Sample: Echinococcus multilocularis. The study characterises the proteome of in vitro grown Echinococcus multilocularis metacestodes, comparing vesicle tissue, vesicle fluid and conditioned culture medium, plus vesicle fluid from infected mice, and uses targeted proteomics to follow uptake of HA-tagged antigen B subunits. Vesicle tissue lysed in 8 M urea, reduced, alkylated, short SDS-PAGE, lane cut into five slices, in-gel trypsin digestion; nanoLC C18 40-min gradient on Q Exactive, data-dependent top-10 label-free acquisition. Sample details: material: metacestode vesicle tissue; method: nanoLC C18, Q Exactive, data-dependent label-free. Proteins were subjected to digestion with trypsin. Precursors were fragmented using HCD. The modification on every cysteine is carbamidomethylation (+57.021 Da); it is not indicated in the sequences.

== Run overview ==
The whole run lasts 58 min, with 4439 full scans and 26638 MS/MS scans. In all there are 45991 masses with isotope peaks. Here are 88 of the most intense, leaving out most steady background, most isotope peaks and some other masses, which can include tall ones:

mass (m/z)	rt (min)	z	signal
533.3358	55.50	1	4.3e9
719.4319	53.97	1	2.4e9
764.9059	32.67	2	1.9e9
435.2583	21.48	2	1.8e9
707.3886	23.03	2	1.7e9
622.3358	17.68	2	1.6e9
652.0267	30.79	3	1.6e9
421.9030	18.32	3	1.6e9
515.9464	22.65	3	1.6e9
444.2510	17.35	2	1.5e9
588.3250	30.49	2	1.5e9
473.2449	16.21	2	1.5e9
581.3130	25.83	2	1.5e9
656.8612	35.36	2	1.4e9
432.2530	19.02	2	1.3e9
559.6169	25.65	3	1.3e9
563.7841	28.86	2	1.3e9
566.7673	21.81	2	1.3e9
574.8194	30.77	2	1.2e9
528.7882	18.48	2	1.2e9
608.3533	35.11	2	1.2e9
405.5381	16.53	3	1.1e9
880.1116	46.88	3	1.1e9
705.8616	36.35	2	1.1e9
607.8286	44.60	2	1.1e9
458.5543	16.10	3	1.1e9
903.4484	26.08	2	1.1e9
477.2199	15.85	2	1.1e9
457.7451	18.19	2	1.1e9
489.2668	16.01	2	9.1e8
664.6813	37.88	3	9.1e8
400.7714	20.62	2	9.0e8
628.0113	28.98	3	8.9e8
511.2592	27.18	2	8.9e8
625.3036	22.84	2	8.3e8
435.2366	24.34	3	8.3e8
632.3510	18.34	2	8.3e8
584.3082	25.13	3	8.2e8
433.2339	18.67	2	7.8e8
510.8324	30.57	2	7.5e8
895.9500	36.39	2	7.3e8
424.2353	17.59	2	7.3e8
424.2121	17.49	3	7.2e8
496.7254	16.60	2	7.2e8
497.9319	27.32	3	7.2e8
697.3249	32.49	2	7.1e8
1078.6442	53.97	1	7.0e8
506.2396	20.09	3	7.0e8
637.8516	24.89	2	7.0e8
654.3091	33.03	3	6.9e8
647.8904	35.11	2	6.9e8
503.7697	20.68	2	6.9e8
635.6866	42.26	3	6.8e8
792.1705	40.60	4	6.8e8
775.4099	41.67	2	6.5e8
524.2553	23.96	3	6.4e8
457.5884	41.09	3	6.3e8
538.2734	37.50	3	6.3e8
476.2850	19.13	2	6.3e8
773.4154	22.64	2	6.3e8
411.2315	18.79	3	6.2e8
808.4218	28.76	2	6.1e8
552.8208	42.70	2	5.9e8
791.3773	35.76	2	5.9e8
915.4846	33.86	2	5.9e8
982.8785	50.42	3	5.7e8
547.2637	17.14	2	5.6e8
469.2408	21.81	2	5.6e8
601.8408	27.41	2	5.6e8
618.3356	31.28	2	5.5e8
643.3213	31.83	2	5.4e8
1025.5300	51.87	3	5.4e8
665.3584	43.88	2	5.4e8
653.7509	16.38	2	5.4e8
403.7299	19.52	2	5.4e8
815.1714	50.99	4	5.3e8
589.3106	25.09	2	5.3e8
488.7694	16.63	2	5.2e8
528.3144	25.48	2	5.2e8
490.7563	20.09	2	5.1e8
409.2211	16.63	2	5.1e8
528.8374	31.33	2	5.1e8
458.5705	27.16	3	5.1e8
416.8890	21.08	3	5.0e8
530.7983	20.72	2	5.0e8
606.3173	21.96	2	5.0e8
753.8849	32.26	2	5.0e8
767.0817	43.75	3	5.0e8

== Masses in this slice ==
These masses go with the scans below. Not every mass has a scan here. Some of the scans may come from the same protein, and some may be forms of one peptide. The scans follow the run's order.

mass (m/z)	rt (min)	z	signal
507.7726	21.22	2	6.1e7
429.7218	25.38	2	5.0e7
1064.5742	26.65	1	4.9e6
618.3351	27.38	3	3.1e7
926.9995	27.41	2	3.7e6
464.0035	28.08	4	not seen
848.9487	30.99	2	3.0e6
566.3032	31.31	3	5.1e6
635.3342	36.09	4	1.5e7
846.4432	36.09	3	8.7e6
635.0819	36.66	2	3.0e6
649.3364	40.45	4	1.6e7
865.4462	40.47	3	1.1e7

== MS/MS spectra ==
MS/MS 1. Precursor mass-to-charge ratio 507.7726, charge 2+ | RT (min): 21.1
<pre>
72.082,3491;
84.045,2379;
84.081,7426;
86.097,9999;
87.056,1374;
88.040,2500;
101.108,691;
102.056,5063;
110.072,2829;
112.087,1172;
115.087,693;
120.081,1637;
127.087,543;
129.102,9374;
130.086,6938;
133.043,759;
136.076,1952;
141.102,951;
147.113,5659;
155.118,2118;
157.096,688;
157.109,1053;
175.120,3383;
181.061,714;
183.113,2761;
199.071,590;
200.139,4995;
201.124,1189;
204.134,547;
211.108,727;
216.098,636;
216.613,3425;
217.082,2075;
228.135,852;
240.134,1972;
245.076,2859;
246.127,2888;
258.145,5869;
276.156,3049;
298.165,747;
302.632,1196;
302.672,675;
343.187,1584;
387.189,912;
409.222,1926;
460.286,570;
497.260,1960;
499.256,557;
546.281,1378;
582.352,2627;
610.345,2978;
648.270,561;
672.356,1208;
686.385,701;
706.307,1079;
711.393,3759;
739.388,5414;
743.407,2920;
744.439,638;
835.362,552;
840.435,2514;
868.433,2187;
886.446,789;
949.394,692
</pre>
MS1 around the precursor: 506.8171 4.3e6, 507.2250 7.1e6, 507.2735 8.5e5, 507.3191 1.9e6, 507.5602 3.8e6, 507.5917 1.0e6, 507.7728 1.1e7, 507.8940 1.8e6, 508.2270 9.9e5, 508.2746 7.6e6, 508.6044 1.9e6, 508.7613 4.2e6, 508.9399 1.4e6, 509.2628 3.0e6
Interpretation: RWPGLEEK
Reliability: 0.99
Source protein: phosphoglycerate mutase (2,3-diphosphoglycerate-dependent) (EmuJ_000799500, A0A068YDW9)
Interpreted peaks: imm. L/I (86.10), y1-H2O (129.10), imm. K-NH3 (84.08), y1-NH3 (130.09), y2-H2O (258.15), y1 (147.11), b6 (739.39), imm. E (102.06), a6 (711.39), y2 (276.16), b5 (610.35), a5 (582.35), a7 (840.44), imm. E-H2O (84.05), b7 (868.43), b4 (497.26), b2 (343.19), y6 (672.36), imm. R-NH3 (112.09), y3-H2O (387.19), imm. K (101.11), parent-NH3++ (499.26)
Apparently also in the isolation window: NLDEVNECHSFR [z=3] - y1 (175.12), b2 (228.14), y3 (409.22), y4 (546.28), y5 (706.31), y7 (949.39)

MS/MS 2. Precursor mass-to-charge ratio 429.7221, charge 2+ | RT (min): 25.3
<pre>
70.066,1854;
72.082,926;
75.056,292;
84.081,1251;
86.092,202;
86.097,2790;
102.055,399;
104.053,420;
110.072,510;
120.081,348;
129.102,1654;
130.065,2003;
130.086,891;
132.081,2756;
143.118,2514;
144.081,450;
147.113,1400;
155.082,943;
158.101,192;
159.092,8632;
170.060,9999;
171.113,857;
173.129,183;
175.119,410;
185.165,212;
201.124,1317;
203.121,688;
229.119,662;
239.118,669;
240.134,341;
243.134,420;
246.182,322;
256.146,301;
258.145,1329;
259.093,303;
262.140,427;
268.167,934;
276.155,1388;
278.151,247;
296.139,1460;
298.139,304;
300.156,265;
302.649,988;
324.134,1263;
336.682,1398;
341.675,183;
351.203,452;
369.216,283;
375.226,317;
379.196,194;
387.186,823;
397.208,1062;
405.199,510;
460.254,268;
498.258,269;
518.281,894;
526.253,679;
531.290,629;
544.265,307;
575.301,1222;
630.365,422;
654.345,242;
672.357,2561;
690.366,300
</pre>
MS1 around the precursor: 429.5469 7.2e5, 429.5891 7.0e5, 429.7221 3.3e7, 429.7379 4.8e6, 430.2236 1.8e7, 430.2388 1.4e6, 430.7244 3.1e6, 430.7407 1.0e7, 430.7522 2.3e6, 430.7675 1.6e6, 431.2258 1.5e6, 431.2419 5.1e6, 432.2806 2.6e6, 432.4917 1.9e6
Against scan 1, this peptide measures about 156.10 Da lighter. Shared peaks include that scan's y1, y2 and y6.
Interpretation: WPGLEEK
Reliability: 0.99
Source protein: phosphoglycerate mutase (2,3-diphosphoglycerate-dependent) (EmuJ_000799500, A0A068YDW9)
Interpreted peaks: imm. W (159.09), imm. L/I (86.10), y6 (672.36), imm. P (70.07), y1-H2O (129.10), y1 (147.11), y6++ (336.68), y2 (276.16), y2-H2O (258.15), imm. K-NH3 (84.08), y5 (575.30), internal-PGLE (397.21), internal-PGL (268.17), y4 (518.28), y1-NH3 (130.09), y3-H2O (387.19), internal-PGLEE (526.25), y3 (405.20), imm. E (102.06), a2 (256.15), internal-GLE (300.16), y6-H2O (654.35)

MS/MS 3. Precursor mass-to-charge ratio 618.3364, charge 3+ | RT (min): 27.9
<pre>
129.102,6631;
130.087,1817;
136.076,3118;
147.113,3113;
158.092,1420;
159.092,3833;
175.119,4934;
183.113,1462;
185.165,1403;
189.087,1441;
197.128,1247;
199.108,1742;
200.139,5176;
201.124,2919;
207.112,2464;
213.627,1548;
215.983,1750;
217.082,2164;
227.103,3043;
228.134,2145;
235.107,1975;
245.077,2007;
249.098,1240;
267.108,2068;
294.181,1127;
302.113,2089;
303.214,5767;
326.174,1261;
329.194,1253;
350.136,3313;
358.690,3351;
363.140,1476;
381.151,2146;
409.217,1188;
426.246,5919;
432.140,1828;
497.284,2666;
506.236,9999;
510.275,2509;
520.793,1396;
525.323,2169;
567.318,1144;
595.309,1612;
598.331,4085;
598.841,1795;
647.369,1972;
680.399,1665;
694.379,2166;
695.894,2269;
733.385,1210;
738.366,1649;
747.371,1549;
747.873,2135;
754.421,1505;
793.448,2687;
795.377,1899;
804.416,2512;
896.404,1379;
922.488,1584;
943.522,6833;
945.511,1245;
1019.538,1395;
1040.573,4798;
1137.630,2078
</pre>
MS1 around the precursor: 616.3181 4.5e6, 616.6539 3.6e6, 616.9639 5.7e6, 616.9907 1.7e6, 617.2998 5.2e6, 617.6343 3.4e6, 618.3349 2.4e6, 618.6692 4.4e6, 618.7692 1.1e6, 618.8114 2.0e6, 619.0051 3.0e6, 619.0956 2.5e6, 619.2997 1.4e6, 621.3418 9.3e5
Interpretation: RAYDIPPPPLEVSDKR
Reliability: 0.90
Source protein: phosphoglycerate mutase (2,3-diphosphoglycerate-dependent) (EmuJ_000799500, A0A068YDW9)
Interpreted peaks: b4 (506.24), y8 (943.52), y2 (303.21), y1 (175.12), y9 (1040.57), b6++ (358.69), internal-AYD (350.14), imm. Y (136.08), y10 (1137.63), y1-NH3 (158.09), y9++ (520.79), y6 (733.39)
Apparently also in the isolation window: EHNIGPNKKPVVSFVAGVTAPPGR [z=4] - b2 (267.11), y3 (329.19), b3 (381.15), y4 (426.25), y5 (497.28), y6 (598.33), y8 (754.42)

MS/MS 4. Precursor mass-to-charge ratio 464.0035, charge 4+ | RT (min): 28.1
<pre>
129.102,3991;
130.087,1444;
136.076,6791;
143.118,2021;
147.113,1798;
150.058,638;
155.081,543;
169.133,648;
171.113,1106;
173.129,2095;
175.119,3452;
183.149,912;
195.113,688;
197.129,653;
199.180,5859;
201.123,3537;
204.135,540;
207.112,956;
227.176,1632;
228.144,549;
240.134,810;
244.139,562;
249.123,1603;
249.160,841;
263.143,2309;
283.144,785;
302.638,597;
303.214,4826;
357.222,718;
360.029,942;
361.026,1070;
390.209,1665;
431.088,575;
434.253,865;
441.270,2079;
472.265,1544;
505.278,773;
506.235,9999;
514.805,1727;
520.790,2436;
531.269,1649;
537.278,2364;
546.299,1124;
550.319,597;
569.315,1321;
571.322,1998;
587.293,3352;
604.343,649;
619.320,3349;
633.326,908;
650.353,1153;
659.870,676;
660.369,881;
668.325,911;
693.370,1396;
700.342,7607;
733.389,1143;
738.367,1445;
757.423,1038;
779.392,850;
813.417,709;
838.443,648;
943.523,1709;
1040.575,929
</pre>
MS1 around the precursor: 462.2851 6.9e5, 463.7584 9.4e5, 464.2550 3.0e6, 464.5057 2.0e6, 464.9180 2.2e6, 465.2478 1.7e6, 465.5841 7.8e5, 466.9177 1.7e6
The same neutral mass as scan 3, at another charge and at about the same time. Shared peaks include that scan's b4, y1, y2, y6, y8, y9 and y9++.
Interpretation: RAYDIPPPPLEVSDKR
Reliability: 0.99
Source protein: phosphoglycerate mutase (2,3-diphosphoglycerate-dependent) (EmuJ_000799500, A0A068YDW9)
Interpreted peaks: b4 (506.24), imm. Y (136.08), y2 (303.21), y1 (175.12), b5 (619.32), y9++ (520.79), y8 (943.52), y8++ (472.27), y10++ (569.32), y6 (733.39), y9 (1040.58), y4 (505.28), b7 (813.42), y5 (604.34), y4-H2O++ (244.14), b2 (228.14)

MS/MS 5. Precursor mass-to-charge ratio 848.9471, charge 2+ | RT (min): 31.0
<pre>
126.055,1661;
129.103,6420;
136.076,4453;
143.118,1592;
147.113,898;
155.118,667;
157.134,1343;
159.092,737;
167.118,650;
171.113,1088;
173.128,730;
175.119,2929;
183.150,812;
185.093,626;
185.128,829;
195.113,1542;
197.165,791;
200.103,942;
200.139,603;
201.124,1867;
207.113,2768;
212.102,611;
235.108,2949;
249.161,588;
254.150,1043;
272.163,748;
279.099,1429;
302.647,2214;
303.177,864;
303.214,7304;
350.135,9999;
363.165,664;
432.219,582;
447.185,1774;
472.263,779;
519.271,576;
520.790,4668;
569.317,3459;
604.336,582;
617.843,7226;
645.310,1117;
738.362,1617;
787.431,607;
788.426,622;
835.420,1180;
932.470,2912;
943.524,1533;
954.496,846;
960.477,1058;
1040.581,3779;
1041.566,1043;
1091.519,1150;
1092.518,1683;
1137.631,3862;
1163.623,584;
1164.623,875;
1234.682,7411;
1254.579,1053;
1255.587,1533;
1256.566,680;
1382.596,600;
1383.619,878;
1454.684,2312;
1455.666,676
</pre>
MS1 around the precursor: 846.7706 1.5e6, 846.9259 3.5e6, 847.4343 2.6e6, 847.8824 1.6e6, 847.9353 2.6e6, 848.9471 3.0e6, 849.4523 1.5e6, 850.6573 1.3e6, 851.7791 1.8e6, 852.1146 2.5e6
Against scan 4, the neutral mass is about 156.11 Da lighter. Recurring here: scan 4's y1, y2, y5, y8, y8++, y9, y9++ and y10++. Moved by the same mass: that scan's b4 to 350.14 (b3 here).
Interpretation: AYDIPPPPLEVSDKR
Reliability: 0.99
Source protein: phosphoglycerate mutase (2,3-diphosphoglycerate-dependent) (EmuJ_000799500, A0A068YDW9)
Interpreted peaks: b3 (350.14), y11 (1234.68), y2 (303.21), y11++ (617.84), y9++ (520.79), imm. Y (136.08), y10 (1137.63), y9 (1040.58), y10++ (569.32), b2 (235.11), y1 (175.12), a2 (207.11), internal-PP (195.11), y8 (943.52), internal-YD (279.10), y8++ (472.26), internal-PP-CO (167.12), y5 (604.34)

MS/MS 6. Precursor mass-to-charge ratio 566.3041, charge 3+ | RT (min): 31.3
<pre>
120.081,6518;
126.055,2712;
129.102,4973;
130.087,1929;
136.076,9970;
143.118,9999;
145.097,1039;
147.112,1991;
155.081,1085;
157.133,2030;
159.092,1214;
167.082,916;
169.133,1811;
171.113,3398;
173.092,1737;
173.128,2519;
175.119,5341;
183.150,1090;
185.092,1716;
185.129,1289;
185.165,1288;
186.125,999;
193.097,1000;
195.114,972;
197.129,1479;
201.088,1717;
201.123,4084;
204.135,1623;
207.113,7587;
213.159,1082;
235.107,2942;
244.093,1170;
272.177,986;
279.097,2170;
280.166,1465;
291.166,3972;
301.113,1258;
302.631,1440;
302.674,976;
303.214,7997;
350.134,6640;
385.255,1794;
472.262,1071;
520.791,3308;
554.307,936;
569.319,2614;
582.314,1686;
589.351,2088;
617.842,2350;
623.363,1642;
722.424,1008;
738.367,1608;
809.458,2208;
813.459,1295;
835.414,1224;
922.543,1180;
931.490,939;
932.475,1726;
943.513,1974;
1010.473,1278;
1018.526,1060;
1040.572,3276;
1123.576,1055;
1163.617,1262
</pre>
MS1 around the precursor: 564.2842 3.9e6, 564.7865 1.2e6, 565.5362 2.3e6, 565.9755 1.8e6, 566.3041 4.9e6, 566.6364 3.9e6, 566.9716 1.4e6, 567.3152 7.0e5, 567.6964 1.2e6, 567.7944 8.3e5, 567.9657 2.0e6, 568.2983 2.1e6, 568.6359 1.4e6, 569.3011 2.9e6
The same neutral mass as scan 5, in a different charge state and at about the same time. Recurring here: scan 5's y1, y2, y8, y8++, y9, y9++, y10++ and y11++.
Interpretation: AYDIPPPPLEVSDKR
Reliability: 0.99
Source protein: phosphoglycerate mutase (2,3-diphosphoglycerate-dependent) (EmuJ_000799500, A0A068YDW9)
Interpreted peaks: imm. Y (136.08), y2 (303.21), a2 (207.11), b3 (350.13), y1 (175.12), y9++ (520.79), y9 (1040.57), b2 (235.11), y10++ (569.32), y11++ (617.84), y8 (943.51), y8++ (472.26), y5++ (302.67)

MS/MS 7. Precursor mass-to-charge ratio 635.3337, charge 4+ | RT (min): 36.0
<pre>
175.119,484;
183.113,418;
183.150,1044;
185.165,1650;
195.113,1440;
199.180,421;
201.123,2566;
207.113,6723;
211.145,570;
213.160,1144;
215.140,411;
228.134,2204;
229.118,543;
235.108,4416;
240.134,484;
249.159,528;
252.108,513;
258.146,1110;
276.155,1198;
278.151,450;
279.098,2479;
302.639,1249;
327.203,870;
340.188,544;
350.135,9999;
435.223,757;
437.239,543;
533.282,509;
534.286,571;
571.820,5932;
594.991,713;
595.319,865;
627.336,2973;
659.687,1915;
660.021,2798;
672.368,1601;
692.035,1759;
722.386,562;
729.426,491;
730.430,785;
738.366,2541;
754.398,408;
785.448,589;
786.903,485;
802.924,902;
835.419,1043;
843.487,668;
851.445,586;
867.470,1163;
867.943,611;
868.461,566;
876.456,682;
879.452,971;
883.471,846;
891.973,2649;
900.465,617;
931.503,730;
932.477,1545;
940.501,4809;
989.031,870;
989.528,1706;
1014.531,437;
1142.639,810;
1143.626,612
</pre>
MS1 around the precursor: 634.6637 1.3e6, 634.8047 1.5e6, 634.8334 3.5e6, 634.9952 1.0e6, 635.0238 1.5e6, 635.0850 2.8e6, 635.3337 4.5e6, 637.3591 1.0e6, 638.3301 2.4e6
Interpretation: AYDIPPPPLEVSDKRWPGLEEK via the M+2 peak
Reliability: 0.99
Source protein: phosphoglycerate mutase (2,3-diphosphoglycerate-dependent) (EmuJ_000799500, A0A068YDW9)
Interpreted peaks: b3 (350.14), a2 (207.11), y9++ (571.82), y16++ (940.50), b2 (235.11), y16+++ (627.34), y17+++ isotope (660.02), y15++ (891.97), internal-DI-CO (201.12), internal-YD (279.10), y17+++ (659.69), y18+++ (692.04), y17++ isotope (989.53), y6 (672.37), internal-PP (195.11), y2 (276.16), y2-H2O (258.15), internal-IP-CO (183.15), y17++ (989.03), y15-NH3++ (883.47), y9 (1142.64), y16-H2O++ (931.50), y15+++ (594.99), b8 (851.45), internal-IP (211.15), y12++ (722.39), internal-PLE (340.19), internal-PPLE (437.24), internal-DI (229.12), y13++ (786.90), y8 (1014.53), b20+++ (754.40)

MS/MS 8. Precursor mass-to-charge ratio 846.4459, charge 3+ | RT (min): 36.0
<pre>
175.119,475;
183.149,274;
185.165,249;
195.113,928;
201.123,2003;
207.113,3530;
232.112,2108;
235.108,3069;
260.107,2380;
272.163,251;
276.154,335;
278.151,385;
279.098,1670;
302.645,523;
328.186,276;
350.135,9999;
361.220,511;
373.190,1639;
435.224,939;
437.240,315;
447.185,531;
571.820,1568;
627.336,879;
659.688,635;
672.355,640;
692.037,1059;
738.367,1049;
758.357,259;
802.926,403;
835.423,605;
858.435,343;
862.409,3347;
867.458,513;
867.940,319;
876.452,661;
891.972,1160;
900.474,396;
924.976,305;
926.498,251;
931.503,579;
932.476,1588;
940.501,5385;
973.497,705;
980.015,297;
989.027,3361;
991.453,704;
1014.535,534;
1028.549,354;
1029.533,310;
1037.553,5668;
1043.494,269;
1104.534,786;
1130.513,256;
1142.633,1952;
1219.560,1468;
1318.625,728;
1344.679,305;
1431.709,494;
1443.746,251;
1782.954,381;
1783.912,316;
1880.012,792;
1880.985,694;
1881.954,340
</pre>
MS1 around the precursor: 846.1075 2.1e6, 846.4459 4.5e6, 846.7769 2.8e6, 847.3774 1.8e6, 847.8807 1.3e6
Interpretation: AYDIPPPPLEVSDKRWPGLEEK via the M+1 peak
Reliability: 0.98
Source protein: phosphoglycerate mutase (2,3-diphosphoglycerate-dependent) (EmuJ_000799500, A0A068YDW9)
Interpreted peaks: b3 (350.14), y18++ (1037.55), y16++ (940.50), a2 (207.11), y17++ (989.03), b2 (235.11), y9 (1142.63), internal-YD (279.10), y9++ (571.82), y15++ (891.97), internal-PP (195.11), y6 (672.36), y16-H2O++ (931.50), y8 (1014.54), y15 (1782.95), y18-H2O++ (1028.55), y7 (858.44), y2 (276.15), internal-PPLE (437.24), y11 (1344.68), y17-H2O++ (980.02), y12 (1443.75)

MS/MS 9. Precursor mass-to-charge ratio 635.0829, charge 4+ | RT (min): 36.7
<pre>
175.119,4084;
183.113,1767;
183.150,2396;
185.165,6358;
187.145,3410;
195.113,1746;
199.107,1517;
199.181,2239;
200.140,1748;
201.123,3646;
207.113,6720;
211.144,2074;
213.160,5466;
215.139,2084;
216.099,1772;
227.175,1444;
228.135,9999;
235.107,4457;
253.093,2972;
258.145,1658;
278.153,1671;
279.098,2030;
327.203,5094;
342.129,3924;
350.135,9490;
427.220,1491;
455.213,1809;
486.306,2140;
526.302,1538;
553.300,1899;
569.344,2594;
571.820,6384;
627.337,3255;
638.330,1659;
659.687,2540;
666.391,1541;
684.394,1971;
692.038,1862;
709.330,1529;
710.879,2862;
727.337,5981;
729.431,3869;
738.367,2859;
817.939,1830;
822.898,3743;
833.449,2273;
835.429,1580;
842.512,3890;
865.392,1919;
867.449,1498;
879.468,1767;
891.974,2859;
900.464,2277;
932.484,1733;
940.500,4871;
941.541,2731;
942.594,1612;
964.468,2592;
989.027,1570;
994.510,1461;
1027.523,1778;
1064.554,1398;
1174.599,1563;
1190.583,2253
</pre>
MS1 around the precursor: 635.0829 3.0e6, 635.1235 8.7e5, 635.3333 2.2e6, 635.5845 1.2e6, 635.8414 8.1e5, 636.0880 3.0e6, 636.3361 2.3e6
Interpretation: AYDIPPPPLEVSDKRWPGLEEK via the M+1 peak
Reliability: 0.90
Source protein: phosphoglycerate mutase (2,3-diphosphoglycerate-dependent) (EmuJ_000799500, A0A068YDW9)
Interpreted peaks: b3 (350.14), a2 (207.11), y9++ (571.82), y16++ (940.50), b2 (235.11), y16+++ (627.34), y15++ (891.97), y17+++ (659.69), y18+++ (692.04), y2-H2O (258.15), y17++ (989.03)

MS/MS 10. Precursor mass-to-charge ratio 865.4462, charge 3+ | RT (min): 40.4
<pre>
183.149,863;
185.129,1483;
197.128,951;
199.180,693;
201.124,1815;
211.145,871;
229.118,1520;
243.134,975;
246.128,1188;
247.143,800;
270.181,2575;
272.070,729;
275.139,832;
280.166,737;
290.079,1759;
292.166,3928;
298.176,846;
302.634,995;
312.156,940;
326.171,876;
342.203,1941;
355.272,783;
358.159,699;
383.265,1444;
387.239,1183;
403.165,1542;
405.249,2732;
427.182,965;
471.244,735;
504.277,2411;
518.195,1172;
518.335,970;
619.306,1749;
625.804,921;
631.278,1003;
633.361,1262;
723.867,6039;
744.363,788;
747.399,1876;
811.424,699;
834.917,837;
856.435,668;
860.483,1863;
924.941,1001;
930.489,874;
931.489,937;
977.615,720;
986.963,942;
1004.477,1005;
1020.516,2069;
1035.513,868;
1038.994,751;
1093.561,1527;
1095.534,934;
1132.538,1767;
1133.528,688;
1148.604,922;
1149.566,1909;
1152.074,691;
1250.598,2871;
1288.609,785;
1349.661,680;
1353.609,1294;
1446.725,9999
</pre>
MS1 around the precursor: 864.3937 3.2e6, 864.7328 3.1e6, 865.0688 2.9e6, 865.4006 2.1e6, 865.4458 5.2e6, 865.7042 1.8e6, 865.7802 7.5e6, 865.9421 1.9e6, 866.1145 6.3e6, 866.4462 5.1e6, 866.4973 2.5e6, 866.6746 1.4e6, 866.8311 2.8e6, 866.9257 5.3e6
Interpretation: YKLLDIECIPVTECLKDTVER
Reliability: 0.99
Source protein: phosphoglycerate mutase (2,3-diphosphoglycerate-dependent) (EmuJ_000799500, A0A068YDW9)
Interpreted peaks: y12 (1446.73), y12++ (723.87), b2 (292.17), y10 (1250.60), b3 (405.25), y4 (504.28), y8 (1020.52), internal-LLD (342.20), y9 (1149.57), y6 (747.40), y7 (860.48), internal-VT (201.12), y9-NH3 (1132.54), internal-EC (290.08), y5 (619.31), internal-IEC (403.17), internal-LD (229.12), b5 (633.36), b3-H2O (387.24), internal-DIEC (518.20), y15++ (924.94), internal-IE (243.13), b4 (518.34), internal-PV (197.13), y18++ (1095.53), b9 (1148.60), y10++ (625.80), internal-IP (211.15), b8 (1035.51), internal-IP-CO (183.15), internal-PVT (298.18), b2-NH3 (275.14), internal-KLL (355.27), y17++ (1038.99), internal-PVT-H2O (280.17), internal-LDIE (471.24), internal-EC-H2O (272.07), internal-DIE (358.16), y19++ (1152.07), y11 (1349.66)

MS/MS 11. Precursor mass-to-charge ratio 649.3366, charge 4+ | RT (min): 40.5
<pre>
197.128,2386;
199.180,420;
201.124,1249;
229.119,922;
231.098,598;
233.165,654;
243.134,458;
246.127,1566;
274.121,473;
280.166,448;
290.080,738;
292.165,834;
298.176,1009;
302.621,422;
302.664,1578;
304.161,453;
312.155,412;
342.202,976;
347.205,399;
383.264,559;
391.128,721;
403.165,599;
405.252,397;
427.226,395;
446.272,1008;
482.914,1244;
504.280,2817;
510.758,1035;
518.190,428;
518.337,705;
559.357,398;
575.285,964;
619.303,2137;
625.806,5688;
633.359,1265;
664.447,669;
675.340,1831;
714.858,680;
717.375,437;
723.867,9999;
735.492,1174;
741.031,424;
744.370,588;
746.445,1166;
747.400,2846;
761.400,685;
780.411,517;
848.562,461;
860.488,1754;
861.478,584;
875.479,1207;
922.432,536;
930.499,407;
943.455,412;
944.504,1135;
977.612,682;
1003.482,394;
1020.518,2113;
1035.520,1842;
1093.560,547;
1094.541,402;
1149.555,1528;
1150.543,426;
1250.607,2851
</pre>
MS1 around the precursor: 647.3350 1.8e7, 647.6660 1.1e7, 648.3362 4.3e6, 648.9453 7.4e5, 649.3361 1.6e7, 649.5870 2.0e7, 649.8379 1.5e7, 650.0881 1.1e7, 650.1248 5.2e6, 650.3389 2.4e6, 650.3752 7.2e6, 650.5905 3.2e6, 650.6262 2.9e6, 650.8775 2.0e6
Same neutral mass as scan 10, in a different charge state and at about the same time. Shared peaks include scan 10's y5, y6, y7, y8, y9, y10, y10++ and y12++.
Interpretation: YKLLDIECIPVTECLKDTVER
Reliability: 0.99
Source protein: phosphoglycerate mutase (2,3-diphosphoglycerate-dependent) (EmuJ_000799500, A0A068YDW9)
Interpreted peaks: y12++ (723.87), y10++ (625.81), y10 (1250.61), y6 (747.40), y4 (504.28), internal-PV (197.13), y5 (619.30), y8 (1020.52), b8 (1035.52), y11++ (675.34), y7 (860.49), internal-CI-CO (246.13), y9 (1149.56), b5 (633.36), internal-VT (201.12), y12+++ (482.91), b7 (875.48), b6 (746.45), y8++ (510.76), internal-PVT (298.18), internal-LLD (342.20), y9++ (575.29), internal-LD (229.12), b2 (292.17), internal-EC (290.08), internal-TEC (391.13), b4 (518.34), y12-H2O++ (714.86), internal-IEC (403.17), internal-TE (231.10), y13++ (780.41), internal-CI (274.12), internal-IE (243.13), y2 (304.16), internal-PVT-H2O (280.17), internal-DIEC (518.19), b3 (405.25), y8-NH3 (1003.48)

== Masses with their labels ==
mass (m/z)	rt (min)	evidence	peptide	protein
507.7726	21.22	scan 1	RWPGLEEK	phosphoglycerate mutase (2,3-diphosphoglycerate-dependent) (A0A068YDW9)
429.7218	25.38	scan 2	WPGLEEK	phosphoglycerate mutase (2,3-diphosphoglycerate-dependent) (A0A068YDW9)
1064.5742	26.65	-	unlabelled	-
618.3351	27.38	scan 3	RAYDIPPPPLEVSDKR	phosphoglycerate mutase (2,3-diphosphoglycerate-dependent) (A0A068YDW9)
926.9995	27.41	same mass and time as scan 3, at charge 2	RAYDIPPPPLEVSDKR	phosphoglycerate mutase (2,3-diphosphoglycerate-dependent) (A0A068YDW9)
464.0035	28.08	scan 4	RAYDIPPPPLEVSDKR	phosphoglycerate mutase (2,3-diphosphoglycerate-dependent) (A0A068YDW9)
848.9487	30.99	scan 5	AYDIPPPPLEVSDKR	phosphoglycerate mutase (2,3-diphosphoglycerate-dependent) (A0A068YDW9)
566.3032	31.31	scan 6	AYDIPPPPLEVSDKR	phosphoglycerate mutase (2,3-diphosphoglycerate-dependent) (A0A068YDW9)
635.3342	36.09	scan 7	AYDIPPPPLEVSDKRWPGLEEK via the M+2 peak	phosphoglycerate mutase (2,3-diphosphoglycerate-dependent) (A0A068YDW9)
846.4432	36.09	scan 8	AYDIPPPPLEVSDKRWPGLEEK via the M+1 peak	phosphoglycerate mutase (2,3-diphosphoglycerate-dependent) (A0A068YDW9)
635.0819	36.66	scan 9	AYDIPPPPLEVSDKRWPGLEEK via the M+1 peak	phosphoglycerate mutase (2,3-diphosphoglycerate-dependent) (A0A068YDW9)
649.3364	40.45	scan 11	YKLLDIECIPVTECLKDTVER	phosphoglycerate mutase (2,3-diphosphoglycerate-dependent) (A0A068YDW9)
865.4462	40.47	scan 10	YKLLDIECIPVTECLKDTVER	phosphoglycerate mutase (2,3-diphosphoglycerate-dependent) (A0A068YDW9)

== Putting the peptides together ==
- Scans 1, 2, 3, 4, 5, 6, 7, 8, 9, 10 and 11: 6 peptides of phosphoglycerate mutase (2,3-diphosphoglycerate-dependent) (EmuJ_000799500, A0A068YDW9). These scans cover residues 118-161 of its 297 residues.